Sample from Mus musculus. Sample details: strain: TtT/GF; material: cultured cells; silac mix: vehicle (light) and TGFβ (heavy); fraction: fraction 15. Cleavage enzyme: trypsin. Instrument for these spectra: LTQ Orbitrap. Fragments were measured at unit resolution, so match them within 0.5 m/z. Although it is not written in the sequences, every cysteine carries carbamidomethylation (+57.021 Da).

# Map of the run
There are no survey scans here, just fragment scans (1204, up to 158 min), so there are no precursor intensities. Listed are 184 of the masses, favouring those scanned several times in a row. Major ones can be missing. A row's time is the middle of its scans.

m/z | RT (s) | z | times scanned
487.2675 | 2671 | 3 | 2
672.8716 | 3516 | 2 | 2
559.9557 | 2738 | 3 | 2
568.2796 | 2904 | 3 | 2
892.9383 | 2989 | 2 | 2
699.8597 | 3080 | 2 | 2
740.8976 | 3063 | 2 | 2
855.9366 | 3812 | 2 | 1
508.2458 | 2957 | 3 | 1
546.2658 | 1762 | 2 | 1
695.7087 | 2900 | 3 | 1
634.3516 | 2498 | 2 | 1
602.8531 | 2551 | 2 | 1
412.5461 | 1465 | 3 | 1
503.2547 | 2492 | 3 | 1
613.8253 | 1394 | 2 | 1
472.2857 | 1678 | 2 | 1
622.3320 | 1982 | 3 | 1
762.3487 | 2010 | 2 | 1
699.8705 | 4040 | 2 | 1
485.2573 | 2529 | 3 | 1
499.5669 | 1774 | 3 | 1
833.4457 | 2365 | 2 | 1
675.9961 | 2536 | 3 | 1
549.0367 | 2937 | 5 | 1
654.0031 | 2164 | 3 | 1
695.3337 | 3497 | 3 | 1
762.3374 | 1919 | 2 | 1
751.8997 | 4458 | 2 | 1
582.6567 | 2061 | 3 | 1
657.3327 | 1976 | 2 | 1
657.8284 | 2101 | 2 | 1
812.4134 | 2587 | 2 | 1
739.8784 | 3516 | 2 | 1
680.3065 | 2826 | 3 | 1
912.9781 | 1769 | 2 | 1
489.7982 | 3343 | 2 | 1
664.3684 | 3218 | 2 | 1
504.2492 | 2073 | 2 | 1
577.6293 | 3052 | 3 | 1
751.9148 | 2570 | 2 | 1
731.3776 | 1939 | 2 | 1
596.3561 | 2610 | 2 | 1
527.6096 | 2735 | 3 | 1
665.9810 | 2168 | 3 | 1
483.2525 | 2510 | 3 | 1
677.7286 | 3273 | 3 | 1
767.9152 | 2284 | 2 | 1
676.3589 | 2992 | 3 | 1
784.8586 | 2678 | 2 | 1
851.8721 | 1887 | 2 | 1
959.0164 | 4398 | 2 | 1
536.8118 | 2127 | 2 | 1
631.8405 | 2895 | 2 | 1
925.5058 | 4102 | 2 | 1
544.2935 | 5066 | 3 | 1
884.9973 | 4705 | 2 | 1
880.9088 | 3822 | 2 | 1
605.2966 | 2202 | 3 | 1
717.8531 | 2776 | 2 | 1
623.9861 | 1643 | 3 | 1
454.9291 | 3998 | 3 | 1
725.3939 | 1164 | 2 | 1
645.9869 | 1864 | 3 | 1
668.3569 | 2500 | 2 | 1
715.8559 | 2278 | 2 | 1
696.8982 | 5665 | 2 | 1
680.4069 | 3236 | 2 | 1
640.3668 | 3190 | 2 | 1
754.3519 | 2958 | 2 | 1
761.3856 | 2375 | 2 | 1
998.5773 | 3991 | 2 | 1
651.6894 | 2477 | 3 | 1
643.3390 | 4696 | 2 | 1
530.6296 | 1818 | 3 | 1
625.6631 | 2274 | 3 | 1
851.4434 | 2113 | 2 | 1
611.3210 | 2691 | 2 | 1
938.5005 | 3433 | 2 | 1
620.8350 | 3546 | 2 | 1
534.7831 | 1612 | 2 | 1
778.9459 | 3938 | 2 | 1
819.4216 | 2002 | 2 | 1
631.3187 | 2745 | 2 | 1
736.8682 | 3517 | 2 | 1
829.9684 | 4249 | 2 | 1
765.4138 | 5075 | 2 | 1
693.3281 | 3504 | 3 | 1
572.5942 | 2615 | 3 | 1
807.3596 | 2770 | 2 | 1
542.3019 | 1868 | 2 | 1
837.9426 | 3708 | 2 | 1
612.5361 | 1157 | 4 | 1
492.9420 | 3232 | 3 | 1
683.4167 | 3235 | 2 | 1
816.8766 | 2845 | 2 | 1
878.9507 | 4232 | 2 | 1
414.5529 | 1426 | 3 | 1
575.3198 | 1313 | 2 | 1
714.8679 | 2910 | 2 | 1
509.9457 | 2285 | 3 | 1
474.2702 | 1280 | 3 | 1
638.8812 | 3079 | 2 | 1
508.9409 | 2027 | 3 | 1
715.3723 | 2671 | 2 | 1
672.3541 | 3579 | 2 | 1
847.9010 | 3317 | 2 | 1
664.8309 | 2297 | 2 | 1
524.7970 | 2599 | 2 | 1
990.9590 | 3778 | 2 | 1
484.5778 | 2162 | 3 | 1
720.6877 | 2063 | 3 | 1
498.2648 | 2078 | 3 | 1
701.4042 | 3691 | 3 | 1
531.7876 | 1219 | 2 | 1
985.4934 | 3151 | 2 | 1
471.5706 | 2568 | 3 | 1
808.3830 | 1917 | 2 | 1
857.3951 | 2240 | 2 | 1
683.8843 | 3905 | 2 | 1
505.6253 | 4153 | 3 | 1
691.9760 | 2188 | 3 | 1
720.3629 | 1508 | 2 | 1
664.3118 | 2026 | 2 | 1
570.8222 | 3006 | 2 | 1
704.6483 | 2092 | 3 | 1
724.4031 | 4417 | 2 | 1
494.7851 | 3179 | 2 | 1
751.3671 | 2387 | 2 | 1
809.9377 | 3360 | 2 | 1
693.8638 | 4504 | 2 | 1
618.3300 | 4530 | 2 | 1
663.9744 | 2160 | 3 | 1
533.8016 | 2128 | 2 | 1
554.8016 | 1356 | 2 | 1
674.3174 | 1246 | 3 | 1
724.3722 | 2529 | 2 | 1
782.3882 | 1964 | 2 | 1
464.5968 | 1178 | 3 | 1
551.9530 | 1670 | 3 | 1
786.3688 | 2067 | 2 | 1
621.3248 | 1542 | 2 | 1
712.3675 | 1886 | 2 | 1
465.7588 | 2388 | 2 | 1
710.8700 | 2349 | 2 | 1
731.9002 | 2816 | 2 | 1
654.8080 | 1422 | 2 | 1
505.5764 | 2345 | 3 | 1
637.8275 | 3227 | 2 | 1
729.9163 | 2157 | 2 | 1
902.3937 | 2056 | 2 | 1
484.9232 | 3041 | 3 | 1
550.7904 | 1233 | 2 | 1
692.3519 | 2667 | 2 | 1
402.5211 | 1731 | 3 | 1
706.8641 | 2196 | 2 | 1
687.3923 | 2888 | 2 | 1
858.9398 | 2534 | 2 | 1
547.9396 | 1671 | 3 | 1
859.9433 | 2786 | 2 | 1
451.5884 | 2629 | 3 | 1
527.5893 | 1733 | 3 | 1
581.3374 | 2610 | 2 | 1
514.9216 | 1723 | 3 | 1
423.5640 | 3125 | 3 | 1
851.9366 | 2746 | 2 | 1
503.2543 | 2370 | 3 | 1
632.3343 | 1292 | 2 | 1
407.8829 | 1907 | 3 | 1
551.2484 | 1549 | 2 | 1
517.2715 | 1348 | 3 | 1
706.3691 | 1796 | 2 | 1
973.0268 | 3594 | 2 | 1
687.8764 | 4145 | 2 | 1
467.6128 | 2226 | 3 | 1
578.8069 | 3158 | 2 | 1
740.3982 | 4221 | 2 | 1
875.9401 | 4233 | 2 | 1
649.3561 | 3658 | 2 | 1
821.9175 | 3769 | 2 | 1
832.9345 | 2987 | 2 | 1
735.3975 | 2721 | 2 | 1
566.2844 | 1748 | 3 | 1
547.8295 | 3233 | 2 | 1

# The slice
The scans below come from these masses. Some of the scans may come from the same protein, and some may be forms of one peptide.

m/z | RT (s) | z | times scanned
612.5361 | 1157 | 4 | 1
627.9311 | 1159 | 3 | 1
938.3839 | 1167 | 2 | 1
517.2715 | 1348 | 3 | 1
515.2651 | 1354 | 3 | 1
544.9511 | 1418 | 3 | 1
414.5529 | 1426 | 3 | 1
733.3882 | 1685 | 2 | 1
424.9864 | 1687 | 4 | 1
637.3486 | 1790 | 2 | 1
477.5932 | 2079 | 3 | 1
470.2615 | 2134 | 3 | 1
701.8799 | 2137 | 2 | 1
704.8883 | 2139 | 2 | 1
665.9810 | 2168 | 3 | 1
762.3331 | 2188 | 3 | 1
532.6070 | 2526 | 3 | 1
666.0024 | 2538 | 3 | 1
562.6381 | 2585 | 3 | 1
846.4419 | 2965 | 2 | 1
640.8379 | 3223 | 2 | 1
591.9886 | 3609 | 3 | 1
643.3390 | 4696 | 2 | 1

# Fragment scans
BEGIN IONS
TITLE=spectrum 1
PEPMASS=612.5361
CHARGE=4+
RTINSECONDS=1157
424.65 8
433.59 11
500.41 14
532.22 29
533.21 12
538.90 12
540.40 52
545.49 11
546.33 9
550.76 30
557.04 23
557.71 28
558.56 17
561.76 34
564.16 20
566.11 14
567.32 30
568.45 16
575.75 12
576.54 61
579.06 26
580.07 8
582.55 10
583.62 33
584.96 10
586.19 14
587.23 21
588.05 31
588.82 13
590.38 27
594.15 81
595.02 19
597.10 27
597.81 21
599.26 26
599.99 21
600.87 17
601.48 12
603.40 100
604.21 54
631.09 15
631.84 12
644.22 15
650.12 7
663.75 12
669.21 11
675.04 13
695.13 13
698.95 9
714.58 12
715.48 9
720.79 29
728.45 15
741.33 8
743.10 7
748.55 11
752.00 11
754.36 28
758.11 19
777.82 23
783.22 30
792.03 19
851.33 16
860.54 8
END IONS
Labelled peaks: 500.41: y6, 728.45: y9 +NGG, 594.15: y18 3+, 540.40: b5, 792.03: b14 2+, 860.54: b15 2+ +H, 650.12: b18 3+ +NGG
Candidates, best first: {"VSTHDQELGHLNNHHNGGPGGGGR": 0.95}
From: EMILIN-1 (Emilin1, Q99K41)

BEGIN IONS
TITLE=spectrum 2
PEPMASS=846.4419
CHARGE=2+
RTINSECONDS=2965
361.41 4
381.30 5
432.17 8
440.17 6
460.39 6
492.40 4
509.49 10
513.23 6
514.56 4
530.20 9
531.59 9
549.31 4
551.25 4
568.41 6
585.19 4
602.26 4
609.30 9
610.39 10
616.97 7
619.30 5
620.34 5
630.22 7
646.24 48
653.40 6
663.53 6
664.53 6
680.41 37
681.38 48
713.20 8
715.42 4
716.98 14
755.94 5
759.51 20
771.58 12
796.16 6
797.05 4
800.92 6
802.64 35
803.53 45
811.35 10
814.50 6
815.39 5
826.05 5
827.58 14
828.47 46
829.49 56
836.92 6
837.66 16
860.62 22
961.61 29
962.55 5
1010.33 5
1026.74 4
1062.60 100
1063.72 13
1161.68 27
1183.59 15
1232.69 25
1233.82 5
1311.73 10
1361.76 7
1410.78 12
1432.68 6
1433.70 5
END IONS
Labelled peaks: 381.30: y3 +VTR[+6.0201], 509.49: y4 +Q, 646.24: y5 +H, 759.51: y6 +L, 860.62: y7 +T, 961.61: y8 +T, 1062.60: y9 +T, 1161.68: y10 +V, 1232.69: y11 +A, 616.97: y11 2+, 1361.76: y12 +E, 681.38: y12 2+, 716.98: y13 2+ +A, 460.39: b4, 630.22: b6 +AV, 1183.59: b11, 1311.73: b12 +Q, 1410.78: b13 +V, 492.40: y4-NH3, 513.23: b5-H2O, 814.50: b8-H2O, 432.17: a4, 602.26: a6, 837.66: parent-H2O 2+, 962.55: y8 isotope, 1063.72: y9 isotope, 1233.82: y11 isotope
Candidates, best first: {"VCAEAVTTTLHQVTR[+6.0201]": 0.99}
From: Anaphase-promoting complex subunit 2 (Anapc2, Q8BZQ7)

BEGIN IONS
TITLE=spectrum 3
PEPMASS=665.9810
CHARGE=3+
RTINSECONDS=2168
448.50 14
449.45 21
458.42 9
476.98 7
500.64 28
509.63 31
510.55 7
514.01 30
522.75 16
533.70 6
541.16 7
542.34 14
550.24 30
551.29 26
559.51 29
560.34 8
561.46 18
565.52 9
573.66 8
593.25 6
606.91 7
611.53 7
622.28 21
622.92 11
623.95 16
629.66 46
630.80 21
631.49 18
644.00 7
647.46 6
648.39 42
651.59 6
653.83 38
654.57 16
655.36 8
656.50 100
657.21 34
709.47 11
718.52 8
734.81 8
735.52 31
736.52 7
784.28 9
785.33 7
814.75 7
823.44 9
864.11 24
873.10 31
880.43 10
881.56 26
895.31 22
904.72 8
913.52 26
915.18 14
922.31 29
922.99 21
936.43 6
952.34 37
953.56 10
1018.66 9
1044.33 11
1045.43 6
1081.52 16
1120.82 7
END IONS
Labelled peaks: 561.46: y5, 648.39: y6 +S, 735.52: y7 +S, 895.31: y8 +C, 448.50: y8 2+, 952.34: y9 +G, 476.98: y9 2+, 1081.52: y10 +E, 541.16: y10 2+, 606.91: y11 2+ +M, 657.21: y12 2+ +T, 784.28: b7, 915.18: b8 +M, 458.42: b8 2+, 1044.33: b9 +E, 522.75: b9 2+, 823.44: b15 2+, 873.10: b16 2+ +V, 922.31: b17 2+ +V, 542.34: b10-H2O 2+, 622.28: b11-H2O 2+, 709.47: b13-H2O 2+, 913.52: b17-H2O 2+, 631.49: b11 2+ or y6-NH3, 718.52: b13 2+ or y7-NH3, 736.52: y7 isotope, 1045.43: b9 isotope
Candidates, best first: {"AMHQSQTMEGCSSPIVVK[+6.0201]": 0.99}
From: CUGBP Elav-like family member 2 (Celf2, Q9Z0H4)

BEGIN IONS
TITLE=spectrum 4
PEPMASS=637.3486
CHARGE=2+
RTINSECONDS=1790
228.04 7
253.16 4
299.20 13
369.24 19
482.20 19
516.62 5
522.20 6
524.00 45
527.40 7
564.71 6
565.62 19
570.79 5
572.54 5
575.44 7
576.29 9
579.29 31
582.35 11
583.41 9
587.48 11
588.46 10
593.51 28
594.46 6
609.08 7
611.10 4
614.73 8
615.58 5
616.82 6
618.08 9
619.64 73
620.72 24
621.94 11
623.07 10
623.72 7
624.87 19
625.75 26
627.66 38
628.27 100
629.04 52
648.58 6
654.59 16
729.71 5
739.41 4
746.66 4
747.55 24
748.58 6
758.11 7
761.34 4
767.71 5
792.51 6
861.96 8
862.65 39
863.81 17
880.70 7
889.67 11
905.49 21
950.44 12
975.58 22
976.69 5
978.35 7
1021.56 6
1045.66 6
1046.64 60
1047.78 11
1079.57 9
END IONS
Labelled peaks: 369.24: y3 +STR[+6.0201], 482.20: y4 +L, 619.64: y5 +H, 747.55: y6 +Q, 862.65: y7 +D, 975.58: y8 +L, 1046.64: y9 +A, 524.00: y9 2+, 228.04: b2 +VQ, 299.20: b3 +A, 527.40: b5 +LD, 792.51: b7 +QH, 905.49: b8 +L, 628.27: parent-H2O 2+, 620.72: y5 isotope, 748.58: y6 isotope, 863.81: y7 isotope, 976.69: y8 isotope, 1047.78: y9 isotope
Candidates, best first: {"VQALDQHLSTR[+6.0201]": 0.99}
From: Cysteine--tRNA ligase, cytoplasmic (Cars1, Q9ER72)

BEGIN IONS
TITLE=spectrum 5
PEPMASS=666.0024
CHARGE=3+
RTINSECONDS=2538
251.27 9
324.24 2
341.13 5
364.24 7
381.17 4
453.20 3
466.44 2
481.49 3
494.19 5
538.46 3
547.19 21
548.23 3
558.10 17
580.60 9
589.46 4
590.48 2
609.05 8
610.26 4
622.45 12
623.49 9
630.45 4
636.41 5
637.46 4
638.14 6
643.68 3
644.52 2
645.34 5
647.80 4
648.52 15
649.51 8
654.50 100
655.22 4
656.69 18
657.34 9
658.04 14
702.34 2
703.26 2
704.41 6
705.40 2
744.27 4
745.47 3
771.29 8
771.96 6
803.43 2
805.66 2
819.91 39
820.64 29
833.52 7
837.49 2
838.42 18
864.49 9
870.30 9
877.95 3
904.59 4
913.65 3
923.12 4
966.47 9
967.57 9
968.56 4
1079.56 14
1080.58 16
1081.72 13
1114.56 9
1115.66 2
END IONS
Labelled peaks: 833.52: y8, 904.59: y9 +A, 1114.56: y11 +PL, 558.10: y11 2+, 819.91: y16 2+, 870.30: y17 2+ +T, 251.27: y2-NH3, 645.34: y6-NH3, 341.13: b3-NH3, 704.41: b7-H2O, 864.49: b8-H2O, 547.19: y16 3+ or b10 2+, 1115.66: y11 isotope
Candidates, best first: {"QQTPPGLCPLAGNSVHADK[+6.0201]": 0.99}
From: Oligoribonuclease, mitochondrial (Rexo2, Q9D8S4)

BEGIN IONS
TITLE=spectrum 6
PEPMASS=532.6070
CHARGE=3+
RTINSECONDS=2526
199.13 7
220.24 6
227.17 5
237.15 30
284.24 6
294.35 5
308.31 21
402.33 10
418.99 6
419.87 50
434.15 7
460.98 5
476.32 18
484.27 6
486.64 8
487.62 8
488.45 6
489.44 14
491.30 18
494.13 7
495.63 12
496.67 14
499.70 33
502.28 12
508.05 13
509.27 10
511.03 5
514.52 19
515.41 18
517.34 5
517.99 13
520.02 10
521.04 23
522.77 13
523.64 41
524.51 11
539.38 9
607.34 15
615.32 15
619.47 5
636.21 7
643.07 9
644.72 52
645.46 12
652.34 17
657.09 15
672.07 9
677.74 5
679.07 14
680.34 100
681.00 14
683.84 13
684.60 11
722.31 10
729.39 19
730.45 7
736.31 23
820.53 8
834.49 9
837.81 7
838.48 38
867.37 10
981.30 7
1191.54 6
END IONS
Labelled peaks: 284.24: y2 +MK[+6.0201], 607.34: y5 +SVH, 736.31: y6 +E, 867.37: y7 +M, 434.15: y7 2+, 491.30: y8 2+ +N, 1191.54: y10 +PI, 644.72: y11 2+ +P, 680.34: y12 2+ +A, 499.70: y13 3+ +H, 237.15: b2 +VH, 502.28: b5 +APP, 615.32: b6 +I, 729.39: b7 +N, 495.63: b9 2+ +ME, 657.09: b12 2+ +SVH, 722.31: b13 2+ +M, 484.27: b5-H2O, 308.31: b6 2+ or b3, 730.45: b7 isotope
Candidates, best first: {"VHAPPINMESVHMK[+6.0201]": 0.99}
From: Coatomer subunit delta (Arcn1, Q5XJY5)

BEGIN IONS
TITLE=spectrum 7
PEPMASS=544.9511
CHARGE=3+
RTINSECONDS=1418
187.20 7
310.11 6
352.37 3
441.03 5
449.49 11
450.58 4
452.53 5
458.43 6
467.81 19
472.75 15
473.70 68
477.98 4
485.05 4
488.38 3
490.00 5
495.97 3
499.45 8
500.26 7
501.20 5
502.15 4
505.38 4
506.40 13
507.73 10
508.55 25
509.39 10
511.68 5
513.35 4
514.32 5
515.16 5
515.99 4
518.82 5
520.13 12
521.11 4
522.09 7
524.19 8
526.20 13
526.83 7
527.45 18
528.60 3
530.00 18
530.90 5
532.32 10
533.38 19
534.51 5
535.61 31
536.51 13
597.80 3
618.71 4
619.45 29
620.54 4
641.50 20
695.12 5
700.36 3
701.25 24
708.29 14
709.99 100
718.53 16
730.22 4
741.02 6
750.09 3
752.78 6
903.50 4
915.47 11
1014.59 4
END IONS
Labelled peaks: 506.40: y4, 619.45: y5 +I, 718.53: y6 +V, 903.50: y8 +GQ, 452.53: y8 2+, 597.80: y10 2+ +YQ, 641.50: y11 2+ +S, 709.99: y12 2+ +H, 473.70: y12 3+, 352.37: b3 +TIH, 915.47: b8, 458.43: b8 2+, 1014.59: b9 +V, 741.02: b13 2+, 449.49: b8-H2O 2+, 187.20: a2, 620.54: y5 isotope
Candidates, best first: {"TIHSYQGQVISHEK[+6.0201]": 0.99}
From: Melanoma inhibitory activity protein 2 (Mia2, Q91ZV0)

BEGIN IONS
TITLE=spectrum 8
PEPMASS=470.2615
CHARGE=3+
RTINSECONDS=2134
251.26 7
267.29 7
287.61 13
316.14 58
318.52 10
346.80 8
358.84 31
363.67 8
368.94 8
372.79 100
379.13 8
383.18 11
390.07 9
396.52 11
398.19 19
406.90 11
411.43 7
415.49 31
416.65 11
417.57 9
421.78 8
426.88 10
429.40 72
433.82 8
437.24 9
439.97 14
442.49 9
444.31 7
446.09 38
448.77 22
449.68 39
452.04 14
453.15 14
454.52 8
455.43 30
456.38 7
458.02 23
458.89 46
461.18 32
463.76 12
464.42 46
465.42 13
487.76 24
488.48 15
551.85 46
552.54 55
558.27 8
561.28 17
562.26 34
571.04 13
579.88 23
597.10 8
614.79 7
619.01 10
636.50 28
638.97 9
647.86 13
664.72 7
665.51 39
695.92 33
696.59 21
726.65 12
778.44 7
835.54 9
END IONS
Labelled peaks: 552.54: y5, 665.51: y6 +L, 778.44: y7 +L, 390.07: y7 2+, 835.54: y8 +G, 579.88: y11 2+ +ADH, 636.50: y12 2+ +L, 251.26: b2 +HL, 437.24: b4 +AD, 316.14: b6 2+ +HG, 372.79: b7 2+ +L, 429.40: b8 2+ +L, 614.79: b12 2+, 464.42: parent-H2O 3+
Candidates, best first: {"HLADHGLLSGVQR[+6.0201]": 0.99}
From: Small ribosomal subunit protein uS14m (Mrps14, Q9CR88)

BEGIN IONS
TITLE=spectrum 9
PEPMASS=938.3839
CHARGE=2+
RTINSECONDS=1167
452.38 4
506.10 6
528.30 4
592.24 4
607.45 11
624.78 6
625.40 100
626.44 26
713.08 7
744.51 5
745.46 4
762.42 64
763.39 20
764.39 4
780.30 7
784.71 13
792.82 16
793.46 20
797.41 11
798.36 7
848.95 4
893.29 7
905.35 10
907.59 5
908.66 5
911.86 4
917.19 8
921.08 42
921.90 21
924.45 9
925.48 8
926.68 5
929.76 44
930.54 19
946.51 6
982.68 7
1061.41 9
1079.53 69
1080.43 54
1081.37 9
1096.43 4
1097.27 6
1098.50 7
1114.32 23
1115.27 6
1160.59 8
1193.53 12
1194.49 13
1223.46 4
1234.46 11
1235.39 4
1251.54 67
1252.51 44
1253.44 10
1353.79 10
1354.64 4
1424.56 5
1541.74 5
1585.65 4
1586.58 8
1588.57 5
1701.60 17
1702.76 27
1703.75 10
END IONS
Labelled peaks: 528.30: y4, 625.40: y5 +P, 762.42: y6 +H, 982.68: y8 +GY, 1079.53: y9 +P, 1193.53: y10 +N, 1353.79: y11 +C, 1424.56: y12 +A, 713.08: y12 2+, 792.82: y13 2+ +C, 452.38: b3 +YQC, 797.41: b6 +ACN, 1114.32: b9 +PGY, 1251.54: b10 +H, 1586.58: b13 +PTH, 1701.60: b14 +D, 607.45: y5-H2O, 744.51: y6-H2O, 907.59: y7-H2O, 1061.41: y9-H2O, 506.10: b4-NH3, 780.30: b6-NH3, 1096.43: b9-H2O, 1234.46: b10-NH3, 1223.46: a10, 929.76: parent-H2O 2+, 626.44: y5 isotope, 763.39: y6 isotope, 798.36: b6 isotope, 1080.43: y9 isotope, 1115.27: b9 isotope, 1235.39: b10-NH3 isotope, 1252.51: b10 isotope, 1354.64: y11 isotope
Candidates, best first: {"YQCACNPGYHPTHDR": 0.99}
From: Fibrillin-1 (Fbn1, Q61554)

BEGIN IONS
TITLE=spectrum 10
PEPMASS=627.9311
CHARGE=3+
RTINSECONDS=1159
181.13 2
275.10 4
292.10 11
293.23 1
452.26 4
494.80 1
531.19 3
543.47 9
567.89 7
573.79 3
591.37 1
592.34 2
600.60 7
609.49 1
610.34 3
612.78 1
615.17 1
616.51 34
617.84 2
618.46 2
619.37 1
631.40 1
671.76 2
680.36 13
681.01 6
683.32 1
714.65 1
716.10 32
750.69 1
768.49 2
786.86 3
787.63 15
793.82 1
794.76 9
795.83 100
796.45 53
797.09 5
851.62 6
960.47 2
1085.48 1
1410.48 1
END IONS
Compared with scan 9, this peptide measures about 6.02 Da heavier. Recurring here: that scan's b3 and b6. Moved by the same mass, divided by the ion's charge: scan 9's y12 2+ to 716.10, y13 2+ to 795.83.
Labelled peaks: 543.47: y9 2+, 600.60: y10 2+ +N, 680.36: y11 2+ +C, 716.10: y12 2+ +A, 795.83: y13 2+ +C, 531.19: y13 3+, 573.79: y14 3+ +Q, 292.10: b2 +YQ, 452.26: b3 +C, 797.09: b6 +ACN, 786.86: y13-H2O 2+, 787.63: y13-NH3 2+, 275.10: b2-NH3
Candidates, best first: {"YQCACNPGYHPTHDR[+6.0201]": 0.99}
From: Fibrillin-1 (Fbn1, Q61554)

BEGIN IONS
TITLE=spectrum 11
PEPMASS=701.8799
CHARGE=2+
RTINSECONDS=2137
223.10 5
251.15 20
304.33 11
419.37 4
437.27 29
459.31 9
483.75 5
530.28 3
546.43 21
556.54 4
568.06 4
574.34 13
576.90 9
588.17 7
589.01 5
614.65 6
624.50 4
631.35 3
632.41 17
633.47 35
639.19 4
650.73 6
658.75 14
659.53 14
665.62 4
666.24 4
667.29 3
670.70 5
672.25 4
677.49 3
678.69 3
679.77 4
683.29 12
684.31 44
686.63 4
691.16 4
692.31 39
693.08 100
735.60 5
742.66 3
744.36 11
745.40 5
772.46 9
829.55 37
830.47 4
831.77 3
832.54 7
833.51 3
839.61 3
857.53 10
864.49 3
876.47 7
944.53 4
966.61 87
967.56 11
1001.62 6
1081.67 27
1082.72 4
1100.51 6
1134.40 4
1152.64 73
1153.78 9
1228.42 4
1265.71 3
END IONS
Compared with scan 8, this peptide measures about 6.02 Da lighter. The peaks in common include scan 8's b2 and b4. Shifted by that mass, divided by the ion's charge: that scan's y5 to 546.43, y7 to 772.46, y8 to 829.55, y11 2+ to 576.90, y12 2+ to 633.47.
Labelled peaks: 459.31: y4, 546.43: y5 +S, 772.46: y7 +LL, 829.55: y8 +G, 966.61: y9 +H, 1081.67: y10 +D, 1152.64: y11 +A, 576.90: y11 2+, 1265.71: y12 +L, 633.47: y12 2+, 251.15: b2 +HL, 437.27: b4 +AD, 574.34: b5 +H, 631.35: b6 +G, 744.36: b7 +L, 857.53: b8 +L, 944.53: b9 +S, 1001.62: b10 +G, 1100.51: b11 +V, 304.33: b3-H2O, 419.37: b4-H2O, 839.61: b8-H2O, 693.08: parent-H2O 2+, 745.40: b7 isotope, 830.47: y8 isotope, 967.56: y9 isotope, 1153.78: y11 isotope
Candidates, best first: {"HLADHGLLSGVQR": 0.99}
From: Small ribosomal subunit protein uS14m (Mrps14, Q9CR88)

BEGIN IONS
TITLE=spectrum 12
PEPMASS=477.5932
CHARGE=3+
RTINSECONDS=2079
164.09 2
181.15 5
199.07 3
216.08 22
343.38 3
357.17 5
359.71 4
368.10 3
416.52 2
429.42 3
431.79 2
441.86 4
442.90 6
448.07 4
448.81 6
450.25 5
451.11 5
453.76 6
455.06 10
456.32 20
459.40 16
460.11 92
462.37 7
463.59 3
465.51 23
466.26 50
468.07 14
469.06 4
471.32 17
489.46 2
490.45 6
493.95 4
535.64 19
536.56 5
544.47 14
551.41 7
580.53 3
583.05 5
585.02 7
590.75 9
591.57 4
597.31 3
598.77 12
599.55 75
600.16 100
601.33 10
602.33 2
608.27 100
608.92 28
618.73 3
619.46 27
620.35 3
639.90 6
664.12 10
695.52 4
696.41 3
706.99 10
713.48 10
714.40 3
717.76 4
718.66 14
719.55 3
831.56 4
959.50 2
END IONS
Labelled peaks: 490.45: y4, 619.46: y5 +E, 718.66: y6 +V, 831.56: y7 +L, 416.52: y7 2+, 544.47: y9 2+ +QQ, 608.27: y10 2+ +Q, 216.08: b2 +SQ, 713.48: b6, 639.90: b11 2+, 535.64: y9-H2O 2+, 599.55: y10-H2O 2+, 471.32: b8 2+ or y8-H2O 2+, 600.16: b5 or y10-NH3 2+, 620.35: y5 isotope, 714.40: b6 isotope, 719.55: y6 isotope
Candidates, best first: {"SQQQQLVESLHK[+6.0201]": 0.99}
From: Nuclear pore complex protein Nup54 (Nup54, Q8BTS4)

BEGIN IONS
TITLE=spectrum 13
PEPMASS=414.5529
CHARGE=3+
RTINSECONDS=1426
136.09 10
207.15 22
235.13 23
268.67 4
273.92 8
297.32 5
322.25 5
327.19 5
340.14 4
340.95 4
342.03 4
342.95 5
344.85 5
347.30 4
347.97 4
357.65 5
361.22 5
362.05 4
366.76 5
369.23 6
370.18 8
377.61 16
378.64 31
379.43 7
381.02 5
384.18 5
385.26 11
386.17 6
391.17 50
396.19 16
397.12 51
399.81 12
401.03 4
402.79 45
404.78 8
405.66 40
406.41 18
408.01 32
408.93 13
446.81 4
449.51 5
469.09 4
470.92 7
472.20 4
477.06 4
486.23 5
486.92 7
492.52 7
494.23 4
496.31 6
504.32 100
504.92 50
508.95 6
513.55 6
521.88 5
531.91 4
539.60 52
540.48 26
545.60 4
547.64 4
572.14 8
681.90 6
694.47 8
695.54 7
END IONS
Labelled peaks: 391.17: y3 +THK[+6.0201], 694.47: y6 +TTT, 397.12: y7 2+ +V, 504.32: y9 2+ +DV, 539.60: y10 2+ +A, 235.13: b2 +YA, 207.15: a2
Candidates, best first: {"YADVVTTTTHK[+6.0201]": 0.99}
From: Serine hydroxymethyltransferase, mitochondrial (Shmt2, Q9CZN7)

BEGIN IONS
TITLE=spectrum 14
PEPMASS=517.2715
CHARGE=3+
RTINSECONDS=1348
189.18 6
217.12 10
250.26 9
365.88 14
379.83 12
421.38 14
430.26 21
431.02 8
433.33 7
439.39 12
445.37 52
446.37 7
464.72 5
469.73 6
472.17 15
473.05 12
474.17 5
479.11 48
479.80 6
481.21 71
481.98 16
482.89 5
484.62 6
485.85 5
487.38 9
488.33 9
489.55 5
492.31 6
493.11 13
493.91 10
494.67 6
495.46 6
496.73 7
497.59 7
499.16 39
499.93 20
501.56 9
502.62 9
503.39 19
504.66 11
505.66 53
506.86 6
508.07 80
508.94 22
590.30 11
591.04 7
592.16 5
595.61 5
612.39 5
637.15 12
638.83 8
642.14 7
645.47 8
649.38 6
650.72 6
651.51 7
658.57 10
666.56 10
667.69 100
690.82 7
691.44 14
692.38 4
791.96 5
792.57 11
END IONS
Labelled peaks: 250.26: y2 +PK[+6.0201], 503.39: y5 +PGV, 691.44: y7 +ST, 792.57: y8 +T, 590.30: y11 2+ +HHI, 638.83: y12 2+ +P, 667.69: y13 2+ +G, 445.37: y13 3+, 217.12: b2 +SE, 508.07: b5 +GPH, 645.47: b6 +H, 379.83: b7 2+ +I, 430.26: b8 2+ +T, 658.57: y13-H2O 2+, 421.38: b8-H2O 2+, 189.18: a2, 508.94: b5 isotope, 692.38: y7 isotope
Candidates, best first: {"SEGPHHITSTPGVPK[+6.0201]": 0.99}
From: Signal-induced proliferation-associated 1-like protein 1 (Sipa1l1, Q8C0T5)

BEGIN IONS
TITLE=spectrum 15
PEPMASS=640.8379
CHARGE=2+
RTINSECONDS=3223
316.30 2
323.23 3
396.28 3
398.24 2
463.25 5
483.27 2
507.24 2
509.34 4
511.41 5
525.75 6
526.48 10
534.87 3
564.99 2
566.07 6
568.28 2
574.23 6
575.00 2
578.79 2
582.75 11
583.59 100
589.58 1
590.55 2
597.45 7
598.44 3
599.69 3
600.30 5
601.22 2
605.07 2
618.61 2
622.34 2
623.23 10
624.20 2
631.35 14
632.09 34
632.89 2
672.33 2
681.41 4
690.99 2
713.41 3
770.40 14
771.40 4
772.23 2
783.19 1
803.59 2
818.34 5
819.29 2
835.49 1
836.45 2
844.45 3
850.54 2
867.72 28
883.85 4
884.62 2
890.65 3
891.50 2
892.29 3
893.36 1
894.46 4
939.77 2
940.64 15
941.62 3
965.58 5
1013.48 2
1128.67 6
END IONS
Labelled peaks: 316.30: y2 +YK[+6.0201], 463.25: y3 +F, 600.30: y4 +H, 713.41: y5 +L, 770.40: y6 +G, 940.64: y8 +GL, 534.87: y9 2+ +Q, 583.59: y10 2+ +P, 398.24: b4, 511.41: b5 +L, 681.41: b7 +GL, 818.34: b8 +H, 965.58: b9 +F, 1128.67: b10 +Y, 323.23: b3-H2O, 632.09: parent-H2O 2+, 601.22: y4 isotope, 771.40: y6 isotope, 819.29: b8 isotope, 941.62: y8 isotope
Candidates, best first: {"DPQGLGLHFYK[+6.0201]": 0.99}
From: Nuclear pore complex protein Nup155 (Nup155, Q99P88)

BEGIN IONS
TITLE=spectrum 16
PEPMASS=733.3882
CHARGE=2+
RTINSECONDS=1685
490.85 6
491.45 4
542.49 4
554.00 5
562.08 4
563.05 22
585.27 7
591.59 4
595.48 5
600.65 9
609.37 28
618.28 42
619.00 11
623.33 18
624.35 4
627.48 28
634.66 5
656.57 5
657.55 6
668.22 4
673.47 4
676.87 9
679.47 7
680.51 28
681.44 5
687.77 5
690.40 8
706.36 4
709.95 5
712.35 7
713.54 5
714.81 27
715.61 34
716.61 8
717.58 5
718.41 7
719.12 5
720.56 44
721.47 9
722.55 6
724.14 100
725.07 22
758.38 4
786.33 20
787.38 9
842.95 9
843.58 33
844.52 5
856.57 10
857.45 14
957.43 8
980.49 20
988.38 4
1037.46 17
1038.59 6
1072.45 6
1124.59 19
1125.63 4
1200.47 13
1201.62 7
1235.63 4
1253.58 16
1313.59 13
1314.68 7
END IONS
Labelled peaks: 609.37: y5, 680.51: y6 +A, 843.58: y7 +Y, 980.49: y8 +H, 490.85: y8 2+, 1037.46: y9 +G, 1124.59: y10 +S, 563.05: y10 2+, 1253.58: y11 +E, 627.48: y11 2+, 676.87: y12 2+ +V, 623.33: b6, 786.33: b7 +Y, 857.45: b8 +A, 1072.45: b10 +SQ, 1200.47: b11 +Q, 1313.59: b12 +I, 1235.63: y11-H2O, 618.28: y11-H2O 2+, 758.38: a7, 724.14: parent-H2O 2+, 624.35: b6 isotope, 681.44: y6 isotope, 787.38: b7 isotope, 844.52: y7 isotope, 1038.59: y9 isotope, 1125.63: y10 isotope, 1201.62: b11 isotope, 1314.68: b12 isotope
Candidates, best first: {"LVESGHYASQQIK[+6.0201]": 0.99}
From: Triple functional domain protein (Trio, Q0KL02)

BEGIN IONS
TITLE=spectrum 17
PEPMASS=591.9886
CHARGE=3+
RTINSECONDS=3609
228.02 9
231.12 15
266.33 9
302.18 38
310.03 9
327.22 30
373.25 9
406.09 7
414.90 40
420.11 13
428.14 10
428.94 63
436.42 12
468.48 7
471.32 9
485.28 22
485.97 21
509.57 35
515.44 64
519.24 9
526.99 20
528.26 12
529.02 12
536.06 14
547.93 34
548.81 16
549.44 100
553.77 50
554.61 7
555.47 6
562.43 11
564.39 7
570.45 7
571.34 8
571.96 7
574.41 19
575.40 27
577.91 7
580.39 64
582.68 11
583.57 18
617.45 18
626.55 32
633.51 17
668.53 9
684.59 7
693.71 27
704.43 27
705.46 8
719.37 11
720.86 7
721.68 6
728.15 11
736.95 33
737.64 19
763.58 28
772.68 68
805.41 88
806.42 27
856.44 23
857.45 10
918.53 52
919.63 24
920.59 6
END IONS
Labelled peaks: 373.25: y3 +GYK[+6.0201], 633.51: y5 +FL, 704.43: y6 +A, 805.41: y7 +T, 918.53: y8 +L, 528.26: y9 2+ +H, 577.91: y10 2+ +V, 626.55: y11 2+ +P, 693.71: y12 2+ +K[+6.0201], 736.95: y13 2+ +S, 772.68: y14 2+ +A, 515.44: y14 3+, 553.77: y15 3+ +D, 231.12: b2 +DD, 302.18: b3 +A, 719.37: b7, 856.44: b8 +H, 428.94: b8 2+, 485.28: b9 2+ +L, 536.06: b10 2+ +T, 571.34: b11 2+ +A, 684.59: y12-H2O 2+, 562.43: b11-H2O 2+, 720.86: b14-H2O 2+, 705.46: y6 isotope, 806.42: y7 isotope, 857.45: b8 isotope, 919.63: y8 isotope
Candidates, best first: {"DDASK[+6.0201]PVHLTAFLGYK[+6.0201]": 0.99}
From: Large ribosomal subunit protein uL3 (Rpl3, P27659)

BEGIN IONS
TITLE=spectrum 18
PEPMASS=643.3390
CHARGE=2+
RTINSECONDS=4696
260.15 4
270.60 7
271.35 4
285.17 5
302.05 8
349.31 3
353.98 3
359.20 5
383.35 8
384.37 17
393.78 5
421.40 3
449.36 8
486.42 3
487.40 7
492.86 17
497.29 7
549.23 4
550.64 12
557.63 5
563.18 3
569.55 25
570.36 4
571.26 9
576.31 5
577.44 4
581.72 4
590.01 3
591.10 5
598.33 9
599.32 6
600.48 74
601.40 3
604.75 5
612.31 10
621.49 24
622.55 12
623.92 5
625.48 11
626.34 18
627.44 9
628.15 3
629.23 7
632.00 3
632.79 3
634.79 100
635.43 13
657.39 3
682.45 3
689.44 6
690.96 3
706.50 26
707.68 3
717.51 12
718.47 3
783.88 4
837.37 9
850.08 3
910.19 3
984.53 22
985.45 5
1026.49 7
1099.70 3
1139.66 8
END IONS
Labelled peaks: 260.15: y2 +LK, 359.20: y3 +V, 569.55: y5 +PI, 706.50: y6 +H, 837.37: y7 +M, 984.53: y8 +F, 492.86: y8 2+, 1099.70: y9 +D, 550.64: y9 2+, 302.05: b2 +WD, 449.36: b3 +F, 717.51: b5 +MH, 1026.49: b8 +PIV, 1139.66: b9 +L, 634.79: parent-H2O 2+, 570.36: y5 isotope, 707.68: y6 isotope, 718.47: b5 isotope, 985.45: y8 isotope
Candidates, best first: {"WDFMHPIVLK": 0.99}
From: Cullin-5 (Cul5, Q9D5V5)

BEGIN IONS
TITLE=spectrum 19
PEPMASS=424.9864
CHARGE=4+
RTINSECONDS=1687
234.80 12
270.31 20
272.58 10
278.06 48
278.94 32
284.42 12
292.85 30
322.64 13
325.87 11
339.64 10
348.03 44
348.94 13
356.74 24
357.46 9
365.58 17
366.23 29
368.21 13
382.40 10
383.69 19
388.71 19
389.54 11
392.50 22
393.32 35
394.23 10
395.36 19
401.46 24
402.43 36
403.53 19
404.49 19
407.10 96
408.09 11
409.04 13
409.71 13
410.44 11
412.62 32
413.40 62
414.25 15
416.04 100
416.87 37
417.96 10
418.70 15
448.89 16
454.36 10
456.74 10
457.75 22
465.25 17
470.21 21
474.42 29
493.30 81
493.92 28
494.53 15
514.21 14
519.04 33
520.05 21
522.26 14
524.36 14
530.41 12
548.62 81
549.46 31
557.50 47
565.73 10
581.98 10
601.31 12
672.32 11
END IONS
Labelled peaks: 278.06: y2 +PR[+6.0201], 407.10: y3 +E, 601.31: y5 +GH, 672.32: y6 +A, 393.32: y7 2+ +I, 457.75: y8 2+ +E, 493.30: y9 2+ +A, 557.50: y10 2+ +Q, 392.50: b7 2+, 456.74: b8 2+ +E, 408.09: y3 isotope
Candidates, best first: {"K[+6.0201]HQALQAEIAGHEPR[+6.0201]": 0.99}
From: Spectrin alpha chain, non-erythrocytic 1 (Sptan1, P16546)

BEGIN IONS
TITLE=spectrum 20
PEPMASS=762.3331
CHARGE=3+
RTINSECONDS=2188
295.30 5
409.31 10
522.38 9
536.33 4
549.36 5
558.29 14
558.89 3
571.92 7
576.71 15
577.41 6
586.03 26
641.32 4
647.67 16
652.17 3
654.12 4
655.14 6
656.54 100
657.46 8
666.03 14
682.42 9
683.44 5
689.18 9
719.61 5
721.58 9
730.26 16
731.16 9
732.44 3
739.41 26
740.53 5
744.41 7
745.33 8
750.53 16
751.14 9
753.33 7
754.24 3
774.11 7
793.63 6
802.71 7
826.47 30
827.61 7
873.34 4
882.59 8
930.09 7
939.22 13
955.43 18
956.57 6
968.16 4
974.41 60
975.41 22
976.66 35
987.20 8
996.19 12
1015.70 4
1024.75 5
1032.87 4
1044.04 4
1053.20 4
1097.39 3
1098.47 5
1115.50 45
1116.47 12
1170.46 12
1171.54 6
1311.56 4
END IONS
Labelled peaks: 295.30: y3 +GGR[+6.0201], 409.31: y4 +N, 522.38: y5 +L, 682.42: y6 +C, 739.41: y7 +G, 826.47: y8 +S, 955.43: y9 +E, 1115.50: y10 +C, 558.29: y10 2+, 1311.56: y12 +PV, 656.54: y12 2+, 976.66: y18 2+, 689.18: y19 3+ +I, 974.41: b9, 536.33: b10 2+ +P, 1170.46: b11 +V, 586.03: b11 2+, 666.03: b12 2+ +C, 730.26: b13 2+ +E, 774.11: b14 2+ +S, 882.59: b16 2+ +GC, 996.19: b18 2+ +LN, 1053.20: b20 2+ +GG, 1098.47: y10-NH3, 549.36: y10-H2O 2+, 721.58: b13-H2O 2+, 873.34: b16-H2O 2+, 1044.04: b20-H2O 2+, 939.22: b17 2+ or y17-H2O 2+, 683.44: y6 isotope, 740.53: y7 isotope, 827.61: y8 isotope, 956.57: y9 isotope, 975.41: b9 isotope, 1116.47: y10 isotope, 1171.54: b11 isotope
Candidates, best first: {"GYIGTHCGQPVCESGCLNGGR[+6.0201]": 0.99}
From: Fibrillin-1 (Fbn1, Q61554)

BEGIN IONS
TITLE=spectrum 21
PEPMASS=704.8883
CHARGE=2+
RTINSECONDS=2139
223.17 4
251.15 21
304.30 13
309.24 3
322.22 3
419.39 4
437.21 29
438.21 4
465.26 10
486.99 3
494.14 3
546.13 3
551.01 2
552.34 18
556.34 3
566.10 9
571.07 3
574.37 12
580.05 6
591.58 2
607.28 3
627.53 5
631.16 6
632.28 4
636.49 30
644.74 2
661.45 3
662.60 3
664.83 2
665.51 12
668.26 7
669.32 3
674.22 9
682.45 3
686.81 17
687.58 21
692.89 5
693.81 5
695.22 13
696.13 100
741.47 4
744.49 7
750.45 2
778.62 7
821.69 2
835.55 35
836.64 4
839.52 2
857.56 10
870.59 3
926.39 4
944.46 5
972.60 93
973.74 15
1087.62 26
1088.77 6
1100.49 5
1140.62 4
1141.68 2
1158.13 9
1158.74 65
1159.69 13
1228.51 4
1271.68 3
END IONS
Same neutral mass as scan 8, at another charge and at about the same time. Shared peaks include that scan's b2, b4, y5, y6, y7, y8, y11 2+ and y12 2+.
Labelled peaks: 309.24: y2 +QR[+6.0201], 465.26: y4 +GV, 552.34: y5 +S, 665.51: y6 +L, 778.62: y7 +L, 835.55: y8 +G, 972.60: y9 +H, 486.99: y9 2+, 1087.62: y10 +D, 1158.74: y11 +A, 580.05: y11 2+, 1271.68: y12 +L, 636.49: y12 2+, 251.15: b2 +HL, 322.22: b3 +A, 437.21: b4 +D, 574.37: b5 +H, 631.16: b6 +G, 744.49: b7 +L, 857.56: b8 +L, 944.46: b9 +S, 1100.49: b11 +GV, 1228.51: b12 +Q, 1140.62: y11-H2O, 304.30: b3-H2O, 419.39: b4-H2O, 556.34: b5-H2O, 839.52: b8-H2O, 926.39: b9-H2O, 223.17: a2, 696.13: parent-H2O 2+, 438.21: b4 isotope, 836.64: y8 isotope, 973.74: y9 isotope, 1088.77: y10 isotope, 1159.69: y11 isotope
Candidates, best first: {"HLADHGLLSGVQR[+6.0201]": 0.99}
From: Small ribosomal subunit protein uS14m (Mrps14, Q9CR88)

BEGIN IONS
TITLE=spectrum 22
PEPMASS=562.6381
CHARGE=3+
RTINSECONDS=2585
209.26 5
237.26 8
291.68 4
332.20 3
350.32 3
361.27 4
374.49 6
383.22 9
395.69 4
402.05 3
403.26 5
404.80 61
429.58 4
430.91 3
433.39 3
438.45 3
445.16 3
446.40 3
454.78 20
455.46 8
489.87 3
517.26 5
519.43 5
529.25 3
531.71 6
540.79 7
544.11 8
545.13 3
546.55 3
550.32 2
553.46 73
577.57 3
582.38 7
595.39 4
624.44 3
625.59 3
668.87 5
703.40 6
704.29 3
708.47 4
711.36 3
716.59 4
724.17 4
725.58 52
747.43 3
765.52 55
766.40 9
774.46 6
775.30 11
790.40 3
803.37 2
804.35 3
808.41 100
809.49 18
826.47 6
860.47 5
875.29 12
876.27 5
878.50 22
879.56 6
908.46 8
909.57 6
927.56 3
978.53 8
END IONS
Labelled peaks: 582.38: y4, 711.36: y5 +E, 808.41: y6 +P, 404.80: y6 2+, 978.53: y8 +GI, 489.87: y8 2+, 668.87: y12 2+, 725.58: y13 2+ +L, 775.30: y14 2+ +V, 237.26: b2 +HV, 350.32: b3 +L, 595.39: b6 +SGT, 708.47: b7 +L, 765.52: b8 +G, 383.22: b8 2+, 878.50: b9 +I, 790.40: y6-H2O, 332.20: b3-H2O, 747.43: b8-H2O, 209.26: a2, 766.40: b8 isotope, 809.49: y6 isotope, 879.56: b9 isotope
Candidates, best first: {"HVLSGTLGIPEHTYR[+6.0201]": 0.99}
From: Thy-1 membrane glycoprotein (Thy1, P01831)

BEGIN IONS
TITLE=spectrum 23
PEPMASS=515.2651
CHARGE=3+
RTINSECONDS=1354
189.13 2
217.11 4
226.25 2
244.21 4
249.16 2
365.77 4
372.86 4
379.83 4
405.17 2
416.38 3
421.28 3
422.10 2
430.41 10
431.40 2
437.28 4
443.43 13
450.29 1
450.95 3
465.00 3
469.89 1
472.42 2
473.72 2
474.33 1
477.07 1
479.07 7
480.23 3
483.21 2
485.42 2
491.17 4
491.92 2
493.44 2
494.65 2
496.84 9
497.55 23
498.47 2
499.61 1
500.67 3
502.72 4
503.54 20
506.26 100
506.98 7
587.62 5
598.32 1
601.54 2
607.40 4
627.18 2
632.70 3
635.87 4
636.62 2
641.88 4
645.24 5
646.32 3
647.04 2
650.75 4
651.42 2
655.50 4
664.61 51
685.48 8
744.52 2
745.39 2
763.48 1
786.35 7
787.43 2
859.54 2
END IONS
Compared with scan 14, the neutral mass is about 6.02 Da lighter. Shared peaks include that scan's b2, b6, b7 2+ and b8 2+. Shifted by that mass, divided by the ion's charge: scan 14's y2 to 244.21, y5 to 497.55, y7 to 685.48, y8 to 786.35, y12 2+ to 635.87.
Labelled peaks: 244.21: y2 +PK, 497.55: y5 +PGV, 685.48: y7 +ST, 786.35: y8 +T, 635.87: y12 2+, 664.61: y13 2+ +G, 443.43: y13 3+, 217.11: b2 +SE, 645.24: b6, 379.83: b7 2+ +I, 430.41: b8 2+ +T, 601.54: b12 2+, 189.13: a2, 498.47: y5 isotope, 646.32: b6 isotope, 787.43: y8 isotope
Candidates, best first: {"SEGPHHITSTPGVPK": 0.99}
From: Signal-induced proliferation-associated 1-like protein 1 (Sipa1l1, Q8C0T5)

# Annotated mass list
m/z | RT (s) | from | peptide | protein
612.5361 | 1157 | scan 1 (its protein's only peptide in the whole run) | VSTHDQELGHLNNHHNGGPGGGGR | Emilin1 (rests on one peptide)
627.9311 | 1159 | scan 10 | YQCACNPGYHPTHDR[+6.0201] | Fbn1
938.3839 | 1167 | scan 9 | YQCACNPGYHPTHDR | Fbn1
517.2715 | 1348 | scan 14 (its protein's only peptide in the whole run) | SEGPHHITSTPGVPK[+6.0201] | Sipa1l1 (rests on one peptide)
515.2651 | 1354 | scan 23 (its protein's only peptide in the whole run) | SEGPHHITSTPGVPK | Sipa1l1 (rests on one peptide)
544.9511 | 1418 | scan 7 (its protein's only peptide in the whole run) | TIHSYQGQVISHEK[+6.0201] | Mia2 (rests on one peptide)
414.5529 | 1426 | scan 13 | YADVVTTTTHK[+6.0201] | Shmt2
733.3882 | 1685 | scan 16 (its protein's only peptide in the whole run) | LVESGHYASQQIK[+6.0201] | Trio (rests on one peptide)
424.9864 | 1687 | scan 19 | K[+6.0201]HQALQAEIAGHEPR[+6.0201] | Sptan1
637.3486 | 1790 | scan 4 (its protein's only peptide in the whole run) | VQALDQHLSTR[+6.0201] | Cars1 (rests on one peptide)
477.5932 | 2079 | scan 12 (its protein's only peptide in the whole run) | SQQQQLVESLHK[+6.0201] | Nup54 (rests on one peptide)
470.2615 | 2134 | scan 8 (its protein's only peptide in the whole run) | HLADHGLLSGVQR[+6.0201] | Mrps14 (rests on one peptide)
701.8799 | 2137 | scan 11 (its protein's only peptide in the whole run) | HLADHGLLSGVQR | Mrps14 (rests on one peptide)
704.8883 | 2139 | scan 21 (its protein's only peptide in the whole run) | HLADHGLLSGVQR[+6.0201] | Mrps14 (rests on one peptide)
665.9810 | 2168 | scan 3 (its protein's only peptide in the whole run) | AMHQSQTMEGCSSPIVVK[+6.0201] | Celf2 (rests on one peptide)
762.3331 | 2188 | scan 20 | GYIGTHCGQPVCESGCLNGGR[+6.0201] | Fbn1
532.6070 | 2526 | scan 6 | VHAPPINMESVHMK[+6.0201] | Arcn1
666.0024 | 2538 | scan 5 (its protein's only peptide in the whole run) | QQTPPGLCPLAGNSVHADK[+6.0201] | Rexo2 (rests on one peptide)
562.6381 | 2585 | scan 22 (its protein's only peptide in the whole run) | HVLSGTLGIPEHTYR[+6.0201] | Thy1 (rests on one peptide)
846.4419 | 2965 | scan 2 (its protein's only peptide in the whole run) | VCAEAVTTTLHQVTR[+6.0201] | Anapc2 (rests on one peptide)
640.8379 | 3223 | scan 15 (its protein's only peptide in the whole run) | DPQGLGLHFYK[+6.0201] | Nup155 (rests on one peptide)
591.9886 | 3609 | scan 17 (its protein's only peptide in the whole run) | DDASK[+6.0201]PVHLTAFLGYK[+6.0201] | Rpl3 (rests on one peptide)
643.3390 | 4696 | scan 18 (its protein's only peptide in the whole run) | WDFMHPIVLK | Cul5 (rests on one peptide)

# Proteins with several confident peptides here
- Scans 9, 10 and 20: 2 peptides of Fibrillin-1 (Fbn1, Q61554). These scans cover residues 139-159 and 1180-1194 of its 2873 residues.